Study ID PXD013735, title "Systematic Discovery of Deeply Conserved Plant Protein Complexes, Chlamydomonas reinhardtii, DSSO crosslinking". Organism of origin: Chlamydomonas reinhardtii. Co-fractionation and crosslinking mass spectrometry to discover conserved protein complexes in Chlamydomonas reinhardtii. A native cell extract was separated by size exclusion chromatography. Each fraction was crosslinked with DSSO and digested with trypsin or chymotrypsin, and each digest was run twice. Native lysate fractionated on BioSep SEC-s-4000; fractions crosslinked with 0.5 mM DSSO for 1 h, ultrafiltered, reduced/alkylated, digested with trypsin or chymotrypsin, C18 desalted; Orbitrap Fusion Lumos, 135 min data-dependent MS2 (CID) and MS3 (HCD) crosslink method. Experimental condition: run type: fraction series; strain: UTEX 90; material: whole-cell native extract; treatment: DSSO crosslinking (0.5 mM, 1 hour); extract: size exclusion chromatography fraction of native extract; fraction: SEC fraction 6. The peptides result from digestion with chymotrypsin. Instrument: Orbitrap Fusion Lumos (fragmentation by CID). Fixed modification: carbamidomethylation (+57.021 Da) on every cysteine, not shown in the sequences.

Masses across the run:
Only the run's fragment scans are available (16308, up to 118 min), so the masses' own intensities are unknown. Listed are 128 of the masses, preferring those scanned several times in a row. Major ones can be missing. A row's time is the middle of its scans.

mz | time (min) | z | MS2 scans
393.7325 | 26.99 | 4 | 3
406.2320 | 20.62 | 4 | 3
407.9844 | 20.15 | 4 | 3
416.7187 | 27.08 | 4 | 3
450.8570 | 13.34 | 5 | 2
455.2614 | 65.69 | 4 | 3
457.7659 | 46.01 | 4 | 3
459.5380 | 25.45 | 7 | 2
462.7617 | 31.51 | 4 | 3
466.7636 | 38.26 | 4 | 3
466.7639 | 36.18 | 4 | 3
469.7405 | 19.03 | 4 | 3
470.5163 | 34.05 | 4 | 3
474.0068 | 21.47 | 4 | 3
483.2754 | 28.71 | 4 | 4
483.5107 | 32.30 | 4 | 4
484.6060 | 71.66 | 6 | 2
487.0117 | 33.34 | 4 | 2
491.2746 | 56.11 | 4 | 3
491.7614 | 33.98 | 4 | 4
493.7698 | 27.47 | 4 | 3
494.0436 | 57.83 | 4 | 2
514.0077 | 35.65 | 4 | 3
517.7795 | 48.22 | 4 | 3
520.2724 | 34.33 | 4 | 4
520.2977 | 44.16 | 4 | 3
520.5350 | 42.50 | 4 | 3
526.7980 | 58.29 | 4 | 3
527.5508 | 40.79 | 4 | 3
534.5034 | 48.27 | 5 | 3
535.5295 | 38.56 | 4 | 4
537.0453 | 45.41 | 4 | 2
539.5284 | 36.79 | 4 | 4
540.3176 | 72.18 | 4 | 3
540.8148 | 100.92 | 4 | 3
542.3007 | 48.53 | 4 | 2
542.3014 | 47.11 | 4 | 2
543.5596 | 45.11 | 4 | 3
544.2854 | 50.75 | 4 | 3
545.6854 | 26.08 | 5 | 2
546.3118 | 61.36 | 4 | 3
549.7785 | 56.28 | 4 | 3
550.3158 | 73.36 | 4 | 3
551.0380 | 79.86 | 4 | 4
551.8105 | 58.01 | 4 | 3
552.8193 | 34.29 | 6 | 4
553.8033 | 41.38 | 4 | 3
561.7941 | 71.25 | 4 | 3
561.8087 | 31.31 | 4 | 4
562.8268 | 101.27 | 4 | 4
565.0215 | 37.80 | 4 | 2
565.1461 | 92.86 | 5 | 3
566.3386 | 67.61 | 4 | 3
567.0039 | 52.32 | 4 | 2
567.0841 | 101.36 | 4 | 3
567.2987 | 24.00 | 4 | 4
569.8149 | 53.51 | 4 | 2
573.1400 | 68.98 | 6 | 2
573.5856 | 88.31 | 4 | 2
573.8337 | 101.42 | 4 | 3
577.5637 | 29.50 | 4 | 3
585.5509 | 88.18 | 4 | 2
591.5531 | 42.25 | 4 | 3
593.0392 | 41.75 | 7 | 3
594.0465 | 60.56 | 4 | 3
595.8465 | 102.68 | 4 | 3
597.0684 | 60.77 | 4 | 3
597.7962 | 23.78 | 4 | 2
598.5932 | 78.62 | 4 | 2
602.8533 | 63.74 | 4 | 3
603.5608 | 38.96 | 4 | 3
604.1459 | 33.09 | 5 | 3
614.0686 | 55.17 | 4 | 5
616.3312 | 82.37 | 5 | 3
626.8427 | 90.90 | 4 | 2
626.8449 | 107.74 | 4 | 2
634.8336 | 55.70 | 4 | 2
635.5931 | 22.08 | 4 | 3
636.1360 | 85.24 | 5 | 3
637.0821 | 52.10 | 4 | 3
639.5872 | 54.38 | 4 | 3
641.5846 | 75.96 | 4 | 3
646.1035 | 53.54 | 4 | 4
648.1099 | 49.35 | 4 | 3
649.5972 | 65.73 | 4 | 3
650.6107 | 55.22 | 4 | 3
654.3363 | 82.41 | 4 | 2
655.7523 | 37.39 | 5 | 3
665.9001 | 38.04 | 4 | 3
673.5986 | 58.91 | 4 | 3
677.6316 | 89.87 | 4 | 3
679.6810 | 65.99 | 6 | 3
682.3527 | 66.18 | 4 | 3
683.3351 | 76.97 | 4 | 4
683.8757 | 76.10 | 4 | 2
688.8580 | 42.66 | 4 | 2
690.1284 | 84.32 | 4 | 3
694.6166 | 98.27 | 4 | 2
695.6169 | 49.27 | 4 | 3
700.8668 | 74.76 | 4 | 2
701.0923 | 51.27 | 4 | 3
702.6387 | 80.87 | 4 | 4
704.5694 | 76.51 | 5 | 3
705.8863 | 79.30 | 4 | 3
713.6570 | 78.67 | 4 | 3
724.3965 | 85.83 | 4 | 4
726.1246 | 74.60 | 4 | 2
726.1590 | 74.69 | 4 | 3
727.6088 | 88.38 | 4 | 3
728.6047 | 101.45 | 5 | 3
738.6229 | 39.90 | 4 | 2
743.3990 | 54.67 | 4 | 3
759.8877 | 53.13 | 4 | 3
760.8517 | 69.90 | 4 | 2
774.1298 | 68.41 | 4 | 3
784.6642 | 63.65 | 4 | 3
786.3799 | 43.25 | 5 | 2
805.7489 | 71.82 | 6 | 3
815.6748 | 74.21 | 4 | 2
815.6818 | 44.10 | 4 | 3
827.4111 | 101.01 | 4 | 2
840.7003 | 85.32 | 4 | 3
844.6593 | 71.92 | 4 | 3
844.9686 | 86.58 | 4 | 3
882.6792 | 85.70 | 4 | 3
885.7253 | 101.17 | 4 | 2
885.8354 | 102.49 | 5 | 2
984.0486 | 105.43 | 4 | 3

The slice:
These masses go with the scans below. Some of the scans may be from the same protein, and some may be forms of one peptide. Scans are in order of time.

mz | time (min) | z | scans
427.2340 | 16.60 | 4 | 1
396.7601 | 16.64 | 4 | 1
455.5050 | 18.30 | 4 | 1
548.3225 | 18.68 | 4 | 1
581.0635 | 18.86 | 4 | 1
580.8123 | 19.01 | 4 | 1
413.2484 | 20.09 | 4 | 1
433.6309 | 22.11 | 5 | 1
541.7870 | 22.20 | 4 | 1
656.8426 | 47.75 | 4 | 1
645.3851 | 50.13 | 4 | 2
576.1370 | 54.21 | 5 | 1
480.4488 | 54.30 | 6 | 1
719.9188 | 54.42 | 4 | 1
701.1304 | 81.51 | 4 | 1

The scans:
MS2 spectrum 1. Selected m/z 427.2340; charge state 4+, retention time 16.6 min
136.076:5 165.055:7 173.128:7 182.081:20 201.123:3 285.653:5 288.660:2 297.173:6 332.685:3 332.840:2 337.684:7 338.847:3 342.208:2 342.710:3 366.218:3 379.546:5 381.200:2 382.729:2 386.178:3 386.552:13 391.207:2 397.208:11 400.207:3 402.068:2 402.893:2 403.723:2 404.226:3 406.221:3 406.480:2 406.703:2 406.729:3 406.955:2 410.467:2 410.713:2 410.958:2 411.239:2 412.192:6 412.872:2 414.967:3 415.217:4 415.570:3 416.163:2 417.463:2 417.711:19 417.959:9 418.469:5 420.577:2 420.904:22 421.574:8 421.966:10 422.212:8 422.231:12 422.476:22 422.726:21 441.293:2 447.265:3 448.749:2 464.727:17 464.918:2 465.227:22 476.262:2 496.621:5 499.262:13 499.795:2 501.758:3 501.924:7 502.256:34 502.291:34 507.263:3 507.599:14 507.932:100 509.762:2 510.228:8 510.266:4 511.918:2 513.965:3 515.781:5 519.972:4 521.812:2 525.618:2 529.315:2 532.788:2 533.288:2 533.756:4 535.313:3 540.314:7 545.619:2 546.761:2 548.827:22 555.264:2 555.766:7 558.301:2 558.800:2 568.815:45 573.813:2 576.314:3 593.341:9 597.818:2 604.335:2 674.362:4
Peak assignments: none made
Shortlist: not identified

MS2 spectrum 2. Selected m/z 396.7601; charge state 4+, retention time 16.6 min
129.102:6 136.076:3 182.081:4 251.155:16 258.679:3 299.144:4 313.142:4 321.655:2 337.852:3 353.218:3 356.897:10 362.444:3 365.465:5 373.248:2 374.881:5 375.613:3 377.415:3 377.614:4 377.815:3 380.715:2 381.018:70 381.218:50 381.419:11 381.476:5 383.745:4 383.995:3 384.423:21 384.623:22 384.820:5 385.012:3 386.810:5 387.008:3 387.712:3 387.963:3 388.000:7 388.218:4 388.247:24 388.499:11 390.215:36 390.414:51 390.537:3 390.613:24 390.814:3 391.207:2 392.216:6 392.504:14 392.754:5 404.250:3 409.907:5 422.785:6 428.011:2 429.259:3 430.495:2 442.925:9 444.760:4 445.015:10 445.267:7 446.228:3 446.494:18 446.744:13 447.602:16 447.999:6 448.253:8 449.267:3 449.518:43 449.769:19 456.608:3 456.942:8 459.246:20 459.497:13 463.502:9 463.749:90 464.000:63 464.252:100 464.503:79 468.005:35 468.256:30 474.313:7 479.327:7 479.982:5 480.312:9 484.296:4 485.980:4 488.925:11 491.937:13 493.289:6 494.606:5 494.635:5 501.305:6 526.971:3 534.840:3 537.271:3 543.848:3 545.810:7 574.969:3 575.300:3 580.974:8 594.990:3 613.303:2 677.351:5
Peak assignments: 258.68 -> y4²⁺; 373.25 -> y6²⁺ +TK; 422.79 -> y7²⁺ +V; 479.33 -> y8²⁺ +L; 543.85 -> y9²⁺ +E; 485.98 -> y12³⁺ +QLK; 534.84 -> b9²⁺; 356.90 -> b9³⁺; 479.98 -> b12³⁺ +IKK; 353.22 -> b3-NH3; 392.50 -> prec-NH3⁴⁺; 392.75 -> prec-NH3⁴⁺ iso1
Shortlist:
  KQLKELVTKIKKQ - outside chance, 25%
From: Small ribosomal subunit protein uS3c (rps3, Q08365), if the peptide is right

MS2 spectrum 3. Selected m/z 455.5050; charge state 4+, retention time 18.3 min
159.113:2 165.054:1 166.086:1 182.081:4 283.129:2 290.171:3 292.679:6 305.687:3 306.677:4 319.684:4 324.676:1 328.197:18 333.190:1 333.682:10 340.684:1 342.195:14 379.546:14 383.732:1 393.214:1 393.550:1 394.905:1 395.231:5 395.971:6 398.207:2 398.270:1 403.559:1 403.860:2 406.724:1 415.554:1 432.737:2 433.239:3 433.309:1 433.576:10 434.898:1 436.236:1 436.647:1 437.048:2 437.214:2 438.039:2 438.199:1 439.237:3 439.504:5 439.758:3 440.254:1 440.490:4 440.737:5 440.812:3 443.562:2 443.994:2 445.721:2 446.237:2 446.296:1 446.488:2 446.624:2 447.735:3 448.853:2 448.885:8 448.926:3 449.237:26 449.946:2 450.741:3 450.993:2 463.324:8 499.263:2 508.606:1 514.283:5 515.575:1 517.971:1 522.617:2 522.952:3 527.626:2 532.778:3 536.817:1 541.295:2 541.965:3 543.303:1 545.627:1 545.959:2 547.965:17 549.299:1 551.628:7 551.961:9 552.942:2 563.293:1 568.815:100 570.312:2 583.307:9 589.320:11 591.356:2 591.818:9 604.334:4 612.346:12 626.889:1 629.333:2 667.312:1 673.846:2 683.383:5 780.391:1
Peak assignments: 166.09 -> y1 +F; 568.82 -> y9²⁺; 379.55 -> y9³⁺; 604.33 -> y10²⁺ +A; 499.26 -> b4; 612.35 -> b5 +L; 306.68 -> b5²⁺; 683.38 -> b6 +A; 342.20 -> b6²⁺; 440.25 -> b8²⁺ +PV; 536.82 -> y9-CH4SO²⁺; 333.19 -> b6-H2O²⁺; 333.68 -> b6-NH3²⁺; 439.50 -> prec-CH4SO⁴⁺; 439.76 -> prec-CH4SO⁴⁺ iso1
Shortlist:
  LRDNLAPVKSKM[Oxidation]QRF - probable, 90%
From: Small ribosomal subunit protein uS3c (rps3, Q08365)

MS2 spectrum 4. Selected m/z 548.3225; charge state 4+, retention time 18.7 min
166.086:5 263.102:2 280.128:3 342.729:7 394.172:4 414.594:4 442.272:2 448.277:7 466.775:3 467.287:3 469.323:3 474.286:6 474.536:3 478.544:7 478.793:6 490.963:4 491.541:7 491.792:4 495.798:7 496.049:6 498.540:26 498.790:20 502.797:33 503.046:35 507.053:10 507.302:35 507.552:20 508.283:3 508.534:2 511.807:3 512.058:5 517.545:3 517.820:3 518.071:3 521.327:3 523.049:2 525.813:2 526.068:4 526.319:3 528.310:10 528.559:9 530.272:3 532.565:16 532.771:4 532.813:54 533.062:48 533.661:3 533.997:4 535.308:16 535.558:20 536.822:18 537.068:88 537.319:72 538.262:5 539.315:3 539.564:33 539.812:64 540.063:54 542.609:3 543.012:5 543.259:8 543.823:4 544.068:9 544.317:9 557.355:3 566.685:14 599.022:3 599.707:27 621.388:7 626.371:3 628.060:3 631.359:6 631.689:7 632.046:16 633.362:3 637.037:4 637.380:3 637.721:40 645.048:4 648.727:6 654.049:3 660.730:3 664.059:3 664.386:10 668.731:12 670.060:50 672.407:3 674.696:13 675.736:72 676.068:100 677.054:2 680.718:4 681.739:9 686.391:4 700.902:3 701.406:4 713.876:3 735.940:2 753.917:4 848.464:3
Peak assignments: 166.09 -> y1 +F; 280.13 -> y2 +N; 394.17 -> y3 +N; 848.46 -> y7; 753.92 -> y13²⁺; 469.32 -> b4; 342.73 -> b6²⁺ +SK; 521.33 -> b9²⁺ +QTK; 621.39 -> b11²⁺ +SI; 414.59 -> b11³⁺; 448.28 -> b12³⁺ +T; 735.94 -> b13²⁺ +Q; 490.96 -> b13³⁺; 533.66 -> b14³⁺ +K; 566.69 -> b15³⁺ +V; 599.71 -> b16³⁺ +V; 637.72 -> b17³⁺ +N; 675.74 -> b18³⁺ +N; 263.10 -> y2-NH3; 543.82 -> prec-H2O⁴⁺; 544.07 -> prec-NH3⁴⁺; 534.00 -> b14³⁺ iso1; 544.32 -> prec-NH3⁴⁺ iso1; 676.07 -> b18³⁺ iso1
Shortlist:
  IRAKSKQTKSITQKVVNNF - secure, 99%
From: Small ribosomal subunit protein uS3c (rps3, Q08365)

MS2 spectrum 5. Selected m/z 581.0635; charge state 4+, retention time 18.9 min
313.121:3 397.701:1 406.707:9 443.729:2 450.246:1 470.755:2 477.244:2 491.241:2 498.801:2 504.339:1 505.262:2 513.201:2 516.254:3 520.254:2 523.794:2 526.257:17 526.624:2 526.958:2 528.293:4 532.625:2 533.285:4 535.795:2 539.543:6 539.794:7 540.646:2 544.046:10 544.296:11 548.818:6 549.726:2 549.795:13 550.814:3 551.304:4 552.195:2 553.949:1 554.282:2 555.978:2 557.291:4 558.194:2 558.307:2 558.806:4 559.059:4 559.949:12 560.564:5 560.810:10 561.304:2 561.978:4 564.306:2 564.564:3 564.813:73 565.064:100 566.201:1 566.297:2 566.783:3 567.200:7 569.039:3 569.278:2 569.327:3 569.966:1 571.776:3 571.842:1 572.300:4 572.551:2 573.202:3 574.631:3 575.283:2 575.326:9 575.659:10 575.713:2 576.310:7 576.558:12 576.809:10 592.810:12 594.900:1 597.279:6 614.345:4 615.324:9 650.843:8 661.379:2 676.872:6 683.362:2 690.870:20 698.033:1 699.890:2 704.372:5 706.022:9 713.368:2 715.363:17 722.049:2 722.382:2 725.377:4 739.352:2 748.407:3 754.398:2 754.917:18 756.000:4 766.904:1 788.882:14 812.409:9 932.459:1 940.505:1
Peak assignments: 450.25 -> y3 +QRF; 597.28 -> y4 +M[Oxidation]; 725.38 -> y5 +K; 812.41 -> y6 +S; 406.71 -> y6²⁺; 940.51 -> y7 +K; 470.76 -> y7²⁺; 722.05 -> y19³⁺; 615.32 -> b6; 443.73 -> b8²⁺ +RD; 557.29 -> b10²⁺ +NL; 592.81 -> b11²⁺ +A; 690.87 -> b13²⁺ +PV; 754.92 -> b14²⁺ +K; 532.63 -> b15³⁺ +S; 575.33 -> b16³⁺ +K; 533.29 -> y4-CH4SO; 661.38 -> y5-CH4SO; 748.41 -> y6-CH4SO; 397.70 -> y6-H2O²⁺; 766.90 -> y13-NH3²⁺; 754.40 -> b7-NH3; 564.81 -> prec-CH4SO⁴⁺; 576.31 -> prec-H2O⁴⁺; 576.56 -> prec-NH3⁴⁺; 565.06 -> prec-CH4SO⁴⁺ iso1; 575.66 -> b16³⁺ iso1; 576.81 -> prec-NH3⁴⁺ iso1; 722.38 -> y19³⁺ iso1
Shortlist:
  RSGSNLRDNLAPVKSKM[Oxidation]QRF selected as M+1 - secure, 99%
From: Small ribosomal subunit protein uS3c (rps3, Q08365)

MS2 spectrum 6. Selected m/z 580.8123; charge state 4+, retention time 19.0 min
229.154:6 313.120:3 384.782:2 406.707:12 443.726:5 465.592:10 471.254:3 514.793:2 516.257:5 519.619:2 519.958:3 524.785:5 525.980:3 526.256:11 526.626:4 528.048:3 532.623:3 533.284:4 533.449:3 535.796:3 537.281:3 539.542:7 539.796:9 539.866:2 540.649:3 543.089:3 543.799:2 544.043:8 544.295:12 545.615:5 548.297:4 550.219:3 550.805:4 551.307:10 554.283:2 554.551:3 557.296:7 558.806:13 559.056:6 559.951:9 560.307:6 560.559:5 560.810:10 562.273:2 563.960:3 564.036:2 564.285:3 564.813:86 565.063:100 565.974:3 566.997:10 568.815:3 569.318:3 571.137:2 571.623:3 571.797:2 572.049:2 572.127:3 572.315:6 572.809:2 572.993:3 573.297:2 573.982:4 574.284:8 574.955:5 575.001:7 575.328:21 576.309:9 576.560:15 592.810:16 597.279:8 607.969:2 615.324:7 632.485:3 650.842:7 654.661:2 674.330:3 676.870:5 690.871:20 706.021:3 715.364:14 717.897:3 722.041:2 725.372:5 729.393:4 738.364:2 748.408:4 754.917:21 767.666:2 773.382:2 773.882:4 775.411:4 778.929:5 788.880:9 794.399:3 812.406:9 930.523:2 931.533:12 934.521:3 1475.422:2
Relative to scan 3, the neutral mass is about 501.23 Da heavier. The peaks in common include scan 3's y9²⁺. Moved by the same mass, divided by the ion's charge: that scan's b5²⁺ to 557.30 (b10²⁺ here), b6²⁺ to 592.81 (b11²⁺ here), b8²⁺ to 690.87 (b13²⁺ here).
Peak assignments: 597.28 -> y4; 725.37 -> y5 +K; 812.41 -> y6 +S; 406.71 -> y6²⁺; 568.82 -> y9²⁺ +PVK; 717.90 -> y12²⁺ +NLA; 775.41 -> y13²⁺ +D; 569.32 -> y14³⁺ +R; 722.04 -> y19³⁺; 615.32 -> b6; 443.73 -> b8²⁺ +RD; 557.30 -> b10²⁺ +NL; 592.81 -> b11²⁺ +A; 690.87 -> b13²⁺ +PV; 754.92 -> b14²⁺ +K; 532.62 -> b15³⁺ +S; 575.33 -> b16³⁺ +K; 533.28 -> y4-CH4SO; 748.41 -> y6-CH4SO; 794.40 -> y6-H2O; 560.31 -> y9-NH3²⁺; 564.81 -> prec-CH4SO⁴⁺; 576.31 -> prec-H2O⁴⁺; 576.56 -> prec-NH3⁴⁺; 565.06 -> prec-CH4SO⁴⁺ iso1
Shortlist:
  RSGSNLRDNLAPVKSKM[Oxidation]QRF - secure, 99%
From: Small ribosomal subunit protein uS3c (rps3, Q08365)

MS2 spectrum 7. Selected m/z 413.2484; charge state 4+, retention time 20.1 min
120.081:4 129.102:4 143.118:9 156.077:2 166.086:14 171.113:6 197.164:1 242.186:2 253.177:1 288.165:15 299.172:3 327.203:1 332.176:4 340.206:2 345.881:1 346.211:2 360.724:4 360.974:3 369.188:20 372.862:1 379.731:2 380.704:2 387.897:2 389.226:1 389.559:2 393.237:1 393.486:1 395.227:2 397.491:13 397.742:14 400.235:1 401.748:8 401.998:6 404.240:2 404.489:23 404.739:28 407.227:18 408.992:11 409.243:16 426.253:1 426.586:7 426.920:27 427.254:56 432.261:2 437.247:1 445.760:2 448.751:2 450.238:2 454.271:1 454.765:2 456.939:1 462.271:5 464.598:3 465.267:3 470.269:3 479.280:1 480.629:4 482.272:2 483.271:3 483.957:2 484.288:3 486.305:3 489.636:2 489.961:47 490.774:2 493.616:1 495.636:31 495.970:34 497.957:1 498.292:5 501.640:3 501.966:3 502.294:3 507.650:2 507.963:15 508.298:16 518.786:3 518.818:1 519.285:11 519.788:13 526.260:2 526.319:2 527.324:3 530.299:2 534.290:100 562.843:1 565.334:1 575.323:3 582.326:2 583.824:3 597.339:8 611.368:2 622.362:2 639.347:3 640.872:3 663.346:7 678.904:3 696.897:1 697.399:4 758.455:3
Peak assignments: 166.09 -> y1 +F; 597.34 -> y5; 299.17 -> y5²⁺; 462.27 -> y8²⁺ +PTK; 526.32 -> y9²⁺ +K; 640.87 -> y11²⁺ +TQ; 470.27 -> y12³⁺ +Q; 507.96 -> y13³⁺ +I; 242.19 -> b2 +KI; 527.32 -> b9²⁺; 495.64 -> b13³⁺; 404.74 -> y7-H2O²⁺; 454.27 -> b4-NH3; 582.33 -> b5-NH3; 404.24 -> b7-NH3²⁺; 454.77 -> b8-NH3²⁺; 611.37 -> b11-NH3²⁺; 408.99 -> prec-NH3⁴⁺; 120.08 -> imm(F); 409.24 -> prec-NH3⁴⁺ iso1; 495.97 -> b13³⁺ iso1; 508.30 -> y13³⁺ iso1
Shortlist:
  KIQTQKPTKGKFVF - secure, 99%
From: Small ribosomal subunit protein uS3c (rps3, Q08365)

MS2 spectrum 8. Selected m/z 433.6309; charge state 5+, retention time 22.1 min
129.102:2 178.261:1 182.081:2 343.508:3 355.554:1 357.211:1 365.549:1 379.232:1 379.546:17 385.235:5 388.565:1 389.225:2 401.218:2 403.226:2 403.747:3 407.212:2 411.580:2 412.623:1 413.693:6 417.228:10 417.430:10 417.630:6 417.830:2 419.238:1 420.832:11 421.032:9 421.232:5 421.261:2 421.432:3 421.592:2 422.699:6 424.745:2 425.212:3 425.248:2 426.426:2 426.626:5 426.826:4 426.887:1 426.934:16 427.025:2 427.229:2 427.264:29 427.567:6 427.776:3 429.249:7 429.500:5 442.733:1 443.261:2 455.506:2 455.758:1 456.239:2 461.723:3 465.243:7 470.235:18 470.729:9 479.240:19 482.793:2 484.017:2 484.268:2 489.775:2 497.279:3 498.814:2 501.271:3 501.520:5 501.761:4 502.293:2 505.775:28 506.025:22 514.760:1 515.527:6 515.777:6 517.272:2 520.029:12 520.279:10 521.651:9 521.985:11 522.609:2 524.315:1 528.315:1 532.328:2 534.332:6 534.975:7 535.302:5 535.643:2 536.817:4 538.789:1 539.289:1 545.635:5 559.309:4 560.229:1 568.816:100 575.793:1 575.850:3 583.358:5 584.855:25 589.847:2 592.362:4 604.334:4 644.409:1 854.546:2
Against scan 6, the neutral mass is about 156.10 Da lighter. Shared peaks include scan 6's y9²⁺. Moved by the same mass, divided by the ion's charge: scan 6's b10²⁺ to 479.24 (b9²⁺ here), b11²⁺ to 514.76 (b10²⁺ here), y14³⁺ to 517.27 (y13³⁺ here).
Peak assignments: 568.82 -> y9²⁺; 379.55 -> y9³⁺; 604.33 -> y10²⁺ +A; 403.23 -> y10³⁺; 517.27 -> y13³⁺ +DNL; 422.70 -> b8²⁺; 479.24 -> b9²⁺ +L; 514.76 -> b10²⁺ +A; 536.82 -> y9-CH4SO²⁺; 413.69 -> b8-H2O²⁺; 470.24 -> b9-H2O²⁺; 470.73 -> b9-NH3²⁺; 420.83 -> prec-CH4SO⁵⁺; 421.03 -> prec-CH4SO⁵⁺ iso1; 421.23 -> prec-CH4SO⁵⁺ iso2; 421.43 -> prec-CH4SO⁵⁺ iso3
Shortlist:
  SGSNLRDNLAPVKSKM[Oxidation]QRF - favoured, 75%
From: Small ribosomal subunit protein uS3c (rps3, Q08365), if the peptide is right

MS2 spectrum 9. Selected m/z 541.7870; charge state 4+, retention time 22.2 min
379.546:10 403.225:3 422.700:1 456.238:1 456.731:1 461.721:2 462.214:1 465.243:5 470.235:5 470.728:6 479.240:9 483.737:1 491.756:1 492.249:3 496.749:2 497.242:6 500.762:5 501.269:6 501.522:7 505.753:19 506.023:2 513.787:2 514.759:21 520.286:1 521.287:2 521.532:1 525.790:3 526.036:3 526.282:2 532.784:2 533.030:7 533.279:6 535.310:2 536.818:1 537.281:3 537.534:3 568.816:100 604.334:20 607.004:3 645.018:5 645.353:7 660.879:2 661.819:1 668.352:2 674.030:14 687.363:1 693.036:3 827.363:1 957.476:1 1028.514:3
Against scan 6, this peptide measures about 156.10 Da lighter. The peaks in common include that scan's y9²⁺. Moved by the same mass, divided by the ion's charge: scan 6's b10²⁺ to 479.24 (b9²⁺ here), b11²⁺ to 514.76 (b10²⁺ here).
Peak assignments: 520.29 -> y8²⁺; 568.82 -> y9²⁺ +P; 379.55 -> y9³⁺; 604.33 -> y10²⁺ +A; 403.23 -> y10³⁺; 660.88 -> y11²⁺ +L; 607.00 -> y15³⁺; 645.02 -> y16³⁺ +N; 674.03 -> y17³⁺ +S; 693.04 -> y18³⁺ +G; 422.70 -> b8²⁺; 957.48 -> b9 +L; 479.24 -> b9²⁺; 1028.51 -> b10 +A; 514.76 -> b10²⁺; 533.28 -> y4-CH4SO; 536.82 -> y9-CH4SO²⁺; 827.36 -> b8-NH3; 470.24 -> b9-H2O²⁺; 470.73 -> b9-NH3²⁺; 505.75 -> b10-H2O²⁺; 668.35 -> b13-NH3²⁺; 525.79 -> prec-CH4SO⁴⁺; 537.28 -> prec-H2O⁴⁺; 537.53 -> prec-NH3⁴⁺; 526.04 -> prec-CH4SO⁴⁺ iso1; 526.28 -> prec-CH4SO⁴⁺ iso2; 645.35 -> y16³⁺ iso1
Shortlist:
  SGSNLRDNLAPVKSKM[Oxidation]QRF - probable, 90%
From: Small ribosomal subunit protein uS3c (rps3, Q08365)

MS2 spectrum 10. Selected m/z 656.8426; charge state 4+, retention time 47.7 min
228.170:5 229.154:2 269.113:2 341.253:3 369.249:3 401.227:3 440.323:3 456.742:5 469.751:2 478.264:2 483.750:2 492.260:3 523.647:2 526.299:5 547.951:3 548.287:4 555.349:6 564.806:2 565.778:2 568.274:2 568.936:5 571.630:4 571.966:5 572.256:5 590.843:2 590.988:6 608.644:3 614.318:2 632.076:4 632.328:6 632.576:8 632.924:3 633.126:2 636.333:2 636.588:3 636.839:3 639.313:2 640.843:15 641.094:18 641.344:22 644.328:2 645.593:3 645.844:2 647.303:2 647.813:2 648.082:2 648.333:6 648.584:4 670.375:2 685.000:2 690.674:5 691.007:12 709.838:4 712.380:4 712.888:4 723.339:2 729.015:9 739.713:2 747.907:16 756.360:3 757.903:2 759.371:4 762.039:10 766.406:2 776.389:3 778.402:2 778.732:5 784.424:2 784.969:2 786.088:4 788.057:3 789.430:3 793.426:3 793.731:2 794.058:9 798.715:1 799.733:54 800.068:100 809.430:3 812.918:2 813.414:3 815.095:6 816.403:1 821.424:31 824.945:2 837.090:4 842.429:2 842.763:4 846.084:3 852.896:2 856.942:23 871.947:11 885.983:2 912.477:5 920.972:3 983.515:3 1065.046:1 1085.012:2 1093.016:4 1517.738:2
Peak assignments: 269.11 -> y2 +SY; 568.27 -> y4 +WI; 590.84 -> y9²⁺; 712.38 -> y11²⁺ +NE; 747.91 -> y12²⁺ +A; 821.42 -> y13²⁺ +M[Oxidation]; 547.95 -> y13³⁺; 856.94 -> y14²⁺ +A; 571.63 -> y14³⁺; 920.97 -> y15²⁺ +Q; 614.32 -> y15³⁺; 690.67 -> y17³⁺ +DN; 1093.02 -> y18²⁺ +D; 729.02 -> y18³⁺; 762.04 -> y19³⁺ +V; 799.73 -> y20³⁺ +L; 842.43 -> y21³⁺ +K; 632.08 -> y21⁴⁺; 228.17 -> b2 +VK; 341.25 -> b3 +L; 440.32 -> b4 +V; 555.35 -> b5 +D; 670.38 -> b6 +D; 784.42 -> b7 +N; 912.48 -> b8 +Q; 456.74 -> b8²⁺; 983.52 -> b9 +A; 492.26 -> b9²⁺; 565.78 -> b10²⁺ +M[Oxidation]; 786.09 -> b20³⁺; 815.10 -> b21³⁺ +S; 789.43 -> y13-CH4SO²⁺; 824.95 -> y14-CH4SO²⁺; 766.41 -> b7-H2O; 483.75 -> b9-NH3²⁺; 640.84 -> prec-CH4SO⁴⁺; 548.29 -> y13³⁺ iso1; 571.97 -> y14³⁺ iso1; 632.33 -> y21⁴⁺ iso1; 632.58 -> y21⁴⁺ iso2; 641.09 -> prec-CH4SO⁴⁺ iso1; 641.34 -> prec-CH4SO⁴⁺ iso2; 712.89 -> y11²⁺ iso1; 800.07 -> y20³⁺ iso1; 842.76 -> y21³⁺ iso1
Shortlist:
  VKLVDDNQAM[Oxidation]ANESRKIKWISY - secure, 99%
From: Small ribosomal subunit protein uS3c (rps3, Q08365)

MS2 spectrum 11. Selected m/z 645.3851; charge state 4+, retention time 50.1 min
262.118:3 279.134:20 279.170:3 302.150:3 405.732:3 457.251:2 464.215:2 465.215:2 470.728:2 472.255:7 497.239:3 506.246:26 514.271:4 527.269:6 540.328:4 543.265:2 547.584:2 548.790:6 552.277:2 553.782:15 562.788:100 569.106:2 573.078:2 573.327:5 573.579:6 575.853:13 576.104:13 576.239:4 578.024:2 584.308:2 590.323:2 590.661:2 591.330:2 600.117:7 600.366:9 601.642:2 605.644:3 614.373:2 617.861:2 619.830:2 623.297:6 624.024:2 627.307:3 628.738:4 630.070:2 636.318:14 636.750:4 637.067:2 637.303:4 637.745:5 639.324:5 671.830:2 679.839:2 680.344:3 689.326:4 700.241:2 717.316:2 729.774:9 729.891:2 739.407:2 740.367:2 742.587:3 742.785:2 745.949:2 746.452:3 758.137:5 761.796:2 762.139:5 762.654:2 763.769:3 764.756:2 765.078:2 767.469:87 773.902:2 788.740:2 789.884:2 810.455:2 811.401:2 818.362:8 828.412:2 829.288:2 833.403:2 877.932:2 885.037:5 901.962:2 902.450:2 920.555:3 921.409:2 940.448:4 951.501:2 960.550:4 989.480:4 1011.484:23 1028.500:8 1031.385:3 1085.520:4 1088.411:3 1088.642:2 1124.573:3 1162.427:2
Peak assignments: 279.13 -> y2 +PY; 960.55 -> y8; 1088.64 -> y9 +K; 885.04 -> y15²⁺; 920.56 -> y16²⁺ +A; 514.27 -> b5; 810.46 -> b8 +PKA; 405.73 -> b8²⁺; 745.95 -> b14²⁺; 540.33 -> b15³⁺ +K; 578.02 -> b16³⁺ +I; 729.77 -> b20³⁺; 767.47 -> b21³⁺ +I; 746.45 -> b14²⁺ iso1
Shortlist:
  RGATQPKAPKITQIKIERGLIPY - probable, 90%
From: Small ribosomal subunit protein uS3c (rps3, Q08365)

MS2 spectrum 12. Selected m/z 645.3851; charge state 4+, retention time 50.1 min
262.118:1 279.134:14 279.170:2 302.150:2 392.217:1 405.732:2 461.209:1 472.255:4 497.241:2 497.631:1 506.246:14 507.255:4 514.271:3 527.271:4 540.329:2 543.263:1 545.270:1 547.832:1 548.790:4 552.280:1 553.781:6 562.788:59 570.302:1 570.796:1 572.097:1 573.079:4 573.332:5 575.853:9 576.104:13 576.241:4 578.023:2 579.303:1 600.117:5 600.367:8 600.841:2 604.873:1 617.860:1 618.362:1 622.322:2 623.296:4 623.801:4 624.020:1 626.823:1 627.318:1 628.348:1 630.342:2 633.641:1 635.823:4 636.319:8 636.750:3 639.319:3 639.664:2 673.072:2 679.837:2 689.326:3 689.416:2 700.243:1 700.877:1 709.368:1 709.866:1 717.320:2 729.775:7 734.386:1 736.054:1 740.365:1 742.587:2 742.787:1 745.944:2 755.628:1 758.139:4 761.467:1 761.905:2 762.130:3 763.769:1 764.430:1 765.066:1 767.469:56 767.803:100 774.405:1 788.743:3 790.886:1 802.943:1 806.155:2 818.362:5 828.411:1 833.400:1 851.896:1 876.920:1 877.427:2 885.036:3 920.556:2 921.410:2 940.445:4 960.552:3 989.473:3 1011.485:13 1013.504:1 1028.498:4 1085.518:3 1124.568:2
Same precursor as scan 11 and at about the same time. Shared peaks include scan 11's b15³⁺, b16³⁺, b20³⁺, b21³⁺, y2, y8, y15²⁺ and y16²⁺.
Peak assignments: 279.13 -> y2 +PY; 392.22 -> y3 +I; 960.55 -> y8; 885.04 -> y15²⁺; 920.56 -> y16²⁺ +A; 514.27 -> b5; 405.73 -> b8²⁺ +PKA; 745.94 -> b14²⁺; 497.63 -> b14³⁺; 540.33 -> b15³⁺ +K; 578.02 -> b16³⁺ +I; 673.07 -> b18³⁺ +ER; 729.78 -> b20³⁺ +GL; 767.47 -> b21³⁺ +I; 497.24 -> b5-NH3; 767.80 -> b21³⁺ iso1
Shortlist:
  RGATQPKAPKITQIKIERGLIPY - probable, 85%
From: Small ribosomal subunit protein uS3c (rps3, Q08365)

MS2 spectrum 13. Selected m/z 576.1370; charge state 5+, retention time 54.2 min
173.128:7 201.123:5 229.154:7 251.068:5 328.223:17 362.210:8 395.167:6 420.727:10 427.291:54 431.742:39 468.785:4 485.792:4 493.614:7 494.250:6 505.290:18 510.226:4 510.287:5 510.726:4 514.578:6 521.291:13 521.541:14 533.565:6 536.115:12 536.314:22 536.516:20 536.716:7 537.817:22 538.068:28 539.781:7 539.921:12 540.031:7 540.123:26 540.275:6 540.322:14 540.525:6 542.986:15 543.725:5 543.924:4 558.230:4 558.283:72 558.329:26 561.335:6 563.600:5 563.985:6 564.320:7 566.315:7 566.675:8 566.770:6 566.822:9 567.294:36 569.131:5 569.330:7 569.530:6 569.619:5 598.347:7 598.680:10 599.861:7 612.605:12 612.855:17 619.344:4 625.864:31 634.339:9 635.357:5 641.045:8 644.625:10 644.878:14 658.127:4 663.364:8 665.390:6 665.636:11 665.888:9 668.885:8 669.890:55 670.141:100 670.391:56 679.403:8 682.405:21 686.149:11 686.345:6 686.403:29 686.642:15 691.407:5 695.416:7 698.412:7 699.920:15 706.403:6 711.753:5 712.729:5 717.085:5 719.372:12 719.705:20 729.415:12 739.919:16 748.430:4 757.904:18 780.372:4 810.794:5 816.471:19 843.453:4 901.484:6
Peak assignments: 695.42 -> y5; 468.79 -> y7²⁺ +LQ; 625.86 -> y10²⁺ +VTN; 682.41 -> y11²⁺ +L; 739.92 -> y12²⁺ +D; 493.61 -> y12³⁺; 536.31 -> y13³⁺ +K; 598.35 -> y15³⁺ +VS; 641.05 -> y16³⁺ +K; 816.47 -> y21³⁺; 536.12 -> y23⁵⁺ +TK; 201.12 -> b2 +SI; 729.42 -> b7; 843.45 -> b8 +N; 699.92 -> b13²⁺; 505.29 -> b14³⁺ +D; 542.99 -> b15³⁺ +L; 691.41 -> b13-NH3²⁺; 748.43 -> b14-H2O²⁺; 173.13 -> a2; 598.68 -> y15³⁺ iso1
Shortlist:
  SITKAIDNIKVSKDLVTNLQKTRKY - secure, 99%
From: Small ribosomal subunit protein uS3c (rps3, Q08365)

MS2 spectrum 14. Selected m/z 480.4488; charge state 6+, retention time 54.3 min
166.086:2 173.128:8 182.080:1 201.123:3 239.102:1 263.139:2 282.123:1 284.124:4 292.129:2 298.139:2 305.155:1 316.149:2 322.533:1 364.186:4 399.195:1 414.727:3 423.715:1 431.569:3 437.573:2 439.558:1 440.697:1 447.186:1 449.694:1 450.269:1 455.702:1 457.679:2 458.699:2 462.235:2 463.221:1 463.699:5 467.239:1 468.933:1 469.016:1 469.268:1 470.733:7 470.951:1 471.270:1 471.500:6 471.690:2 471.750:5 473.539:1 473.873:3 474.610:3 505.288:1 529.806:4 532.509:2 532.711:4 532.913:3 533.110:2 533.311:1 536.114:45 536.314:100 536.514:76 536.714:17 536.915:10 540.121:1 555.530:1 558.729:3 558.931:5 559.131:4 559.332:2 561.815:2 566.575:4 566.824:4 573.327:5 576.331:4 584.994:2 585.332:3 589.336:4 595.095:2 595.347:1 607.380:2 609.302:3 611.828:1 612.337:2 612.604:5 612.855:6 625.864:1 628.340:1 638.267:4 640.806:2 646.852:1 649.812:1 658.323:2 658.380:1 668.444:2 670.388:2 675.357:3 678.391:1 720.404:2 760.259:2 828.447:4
Peak assignments: 182.08 -> y1 +Y; 576.33 -> y9²⁺; 625.86 -> y10²⁺ +V; 536.31 -> y13³⁺ +KDL; 201.12 -> b2 +SI; 505.29 -> b14³⁺; 678.39 -> y5-NH3; 173.13 -> a2
Shortlist:
  SITKAIDNIKVSKDLVTNLQKTRKY selected as M+1 - outside chance, 35%
From: Small ribosomal subunit protein uS3c (rps3, Q08365), if the peptide is right

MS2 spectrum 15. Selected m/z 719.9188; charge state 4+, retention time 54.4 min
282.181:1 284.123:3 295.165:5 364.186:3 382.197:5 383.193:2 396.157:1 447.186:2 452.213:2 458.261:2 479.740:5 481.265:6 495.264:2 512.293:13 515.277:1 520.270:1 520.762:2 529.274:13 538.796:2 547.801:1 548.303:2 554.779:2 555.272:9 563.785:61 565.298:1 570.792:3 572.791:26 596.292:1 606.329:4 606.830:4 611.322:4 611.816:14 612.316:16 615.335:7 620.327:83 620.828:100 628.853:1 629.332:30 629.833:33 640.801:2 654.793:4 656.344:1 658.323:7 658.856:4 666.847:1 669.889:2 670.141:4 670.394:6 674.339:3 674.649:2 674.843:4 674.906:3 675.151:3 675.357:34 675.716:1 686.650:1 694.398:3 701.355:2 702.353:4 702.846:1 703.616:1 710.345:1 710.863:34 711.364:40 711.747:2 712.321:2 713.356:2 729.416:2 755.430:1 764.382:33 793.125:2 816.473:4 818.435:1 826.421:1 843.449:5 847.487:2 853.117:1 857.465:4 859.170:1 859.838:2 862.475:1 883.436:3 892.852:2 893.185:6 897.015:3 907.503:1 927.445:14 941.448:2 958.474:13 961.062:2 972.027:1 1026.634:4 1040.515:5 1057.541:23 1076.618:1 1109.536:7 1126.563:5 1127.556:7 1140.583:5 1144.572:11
Same neutral mass as scan 13, in a different charge state and at about the same time. The peaks in common include that scan's b7, b8 and y21³⁺.
Peak assignments: 847.49 -> y14²⁺; 897.02 -> y15²⁺ +V; 961.06 -> y16²⁺ +K; 816.47 -> y21³⁺; 859.17 -> y22³⁺ +K; 892.85 -> y23³⁺ +T; 669.89 -> y23⁴⁺; 729.42 -> b7; 843.45 -> b8 +N; 826.42 -> b8-NH3; 670.14 -> y23⁴⁺ iso1; 670.39 -> y23⁴⁺ iso2; 893.19 -> y23³⁺ iso1
Shortlist:
  SITKAIDNIKVSKDLVTNLQKTRKY - probable, 90%
From: Small ribosomal subunit protein uS3c (rps3, Q08365)

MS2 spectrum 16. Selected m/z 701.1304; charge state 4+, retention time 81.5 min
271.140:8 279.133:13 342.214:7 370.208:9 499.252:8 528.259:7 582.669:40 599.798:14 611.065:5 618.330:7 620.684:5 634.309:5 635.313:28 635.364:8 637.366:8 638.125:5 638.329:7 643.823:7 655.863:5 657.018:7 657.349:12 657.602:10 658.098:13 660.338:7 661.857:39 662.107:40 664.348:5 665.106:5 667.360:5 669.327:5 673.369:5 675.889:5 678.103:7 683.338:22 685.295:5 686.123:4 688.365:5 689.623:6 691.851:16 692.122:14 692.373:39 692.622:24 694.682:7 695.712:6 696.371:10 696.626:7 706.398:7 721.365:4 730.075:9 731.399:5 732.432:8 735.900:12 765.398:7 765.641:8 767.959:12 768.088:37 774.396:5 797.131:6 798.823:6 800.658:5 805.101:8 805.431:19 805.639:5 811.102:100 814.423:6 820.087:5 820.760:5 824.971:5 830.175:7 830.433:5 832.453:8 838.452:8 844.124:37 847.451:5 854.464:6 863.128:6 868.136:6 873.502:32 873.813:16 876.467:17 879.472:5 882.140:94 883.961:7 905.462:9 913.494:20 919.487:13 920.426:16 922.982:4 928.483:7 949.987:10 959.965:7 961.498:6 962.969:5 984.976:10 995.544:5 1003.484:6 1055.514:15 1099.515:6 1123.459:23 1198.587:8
Peak assignments: 854.46 -> y7; 675.89 -> y11²⁺; 732.43 -> y12²⁺ +L; 767.96 -> y13²⁺ +A; 824.97 -> y14²⁺ +N; 873.50 -> y15²⁺ +P; 582.67 -> y15³⁺; 620.68 -> y16³⁺ +N; 706.40 -> y18³⁺ +KE; 730.08 -> y19³⁺ +A; 768.09 -> y20³⁺ +N; 811.10 -> y21³⁺ +E; 844.12 -> y22³⁺ +V; 882.14 -> y23³⁺ +N; 661.86 -> y23⁴⁺; 271.14 -> b3 +GVN; 370.21 -> b4 +V; 499.25 -> b5 +E; 1055.51 -> b10; 528.26 -> b10²⁺; 669.33 -> b13²⁺ +PNA; 873.81 -> b24³⁺; 342.21 -> a4; 696.37 -> prec-H2O⁴⁺; 696.63 -> prec-NH3⁴⁺; 637.37 -> int PNALLQ; 662.11 -> y23⁴⁺ iso1
Shortlist:
  GVNVENAKENPNALLQRVTKTLTQY selected as M+1 - secure, 99%
From: Small ribosomal subunit protein uS3c (rps3, Q08365)

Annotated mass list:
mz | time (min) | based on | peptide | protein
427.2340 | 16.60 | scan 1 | no label | -
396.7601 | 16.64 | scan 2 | KQLKELVTKIKKQ (only a guess) | rps3, if the peptide is right
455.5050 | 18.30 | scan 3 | LRDNLAPVKSKM[Oxidation]QRF | rps3
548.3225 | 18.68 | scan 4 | IRAKSKQTKSITQKVVNNF | rps3
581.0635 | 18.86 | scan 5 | RSGSNLRDNLAPVKSKM[Oxidation]QRF selected as M+1 | rps3
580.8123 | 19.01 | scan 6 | RSGSNLRDNLAPVKSKM[Oxidation]QRF | rps3
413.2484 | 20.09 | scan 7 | KIQTQKPTKGKFVF | rps3
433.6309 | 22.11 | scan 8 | SGSNLRDNLAPVKSKM[Oxidation]QRF (uncertain) | rps3, if the peptide is right
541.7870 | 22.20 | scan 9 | SGSNLRDNLAPVKSKM[Oxidation]QRF | rps3
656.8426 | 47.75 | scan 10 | VKLVDDNQAM[Oxidation]ANESRKIKWISY | rps3
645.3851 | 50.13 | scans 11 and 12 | RGATQPKAPKITQIKIERGLIPY | rps3
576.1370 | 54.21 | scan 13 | SITKAIDNIKVSKDLVTNLQKTRKY | rps3
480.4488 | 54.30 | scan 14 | SITKAIDNIKVSKDLVTNLQKTRKY selected as M+1 (only a guess) | rps3, if the peptide is right
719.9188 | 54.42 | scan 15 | SITKAIDNIKVSKDLVTNLQKTRKY | rps3
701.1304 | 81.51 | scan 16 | GVNVENAKENPNALLQRVTKTLTQY selected as M+1 | rps3

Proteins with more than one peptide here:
- Scans 3, 4, 5, 6, 7, 9, 10, 11, 12, 13, 15 and 16: 9 peptides of Small ribosomal subunit protein uS3c (rps3, Q08365). These scans cover residues 66-88, 101-125, 173-186, 263-282, 445-485 and 528-552 of its 712 residues. Scans 2, 8 and 14 may belong here too.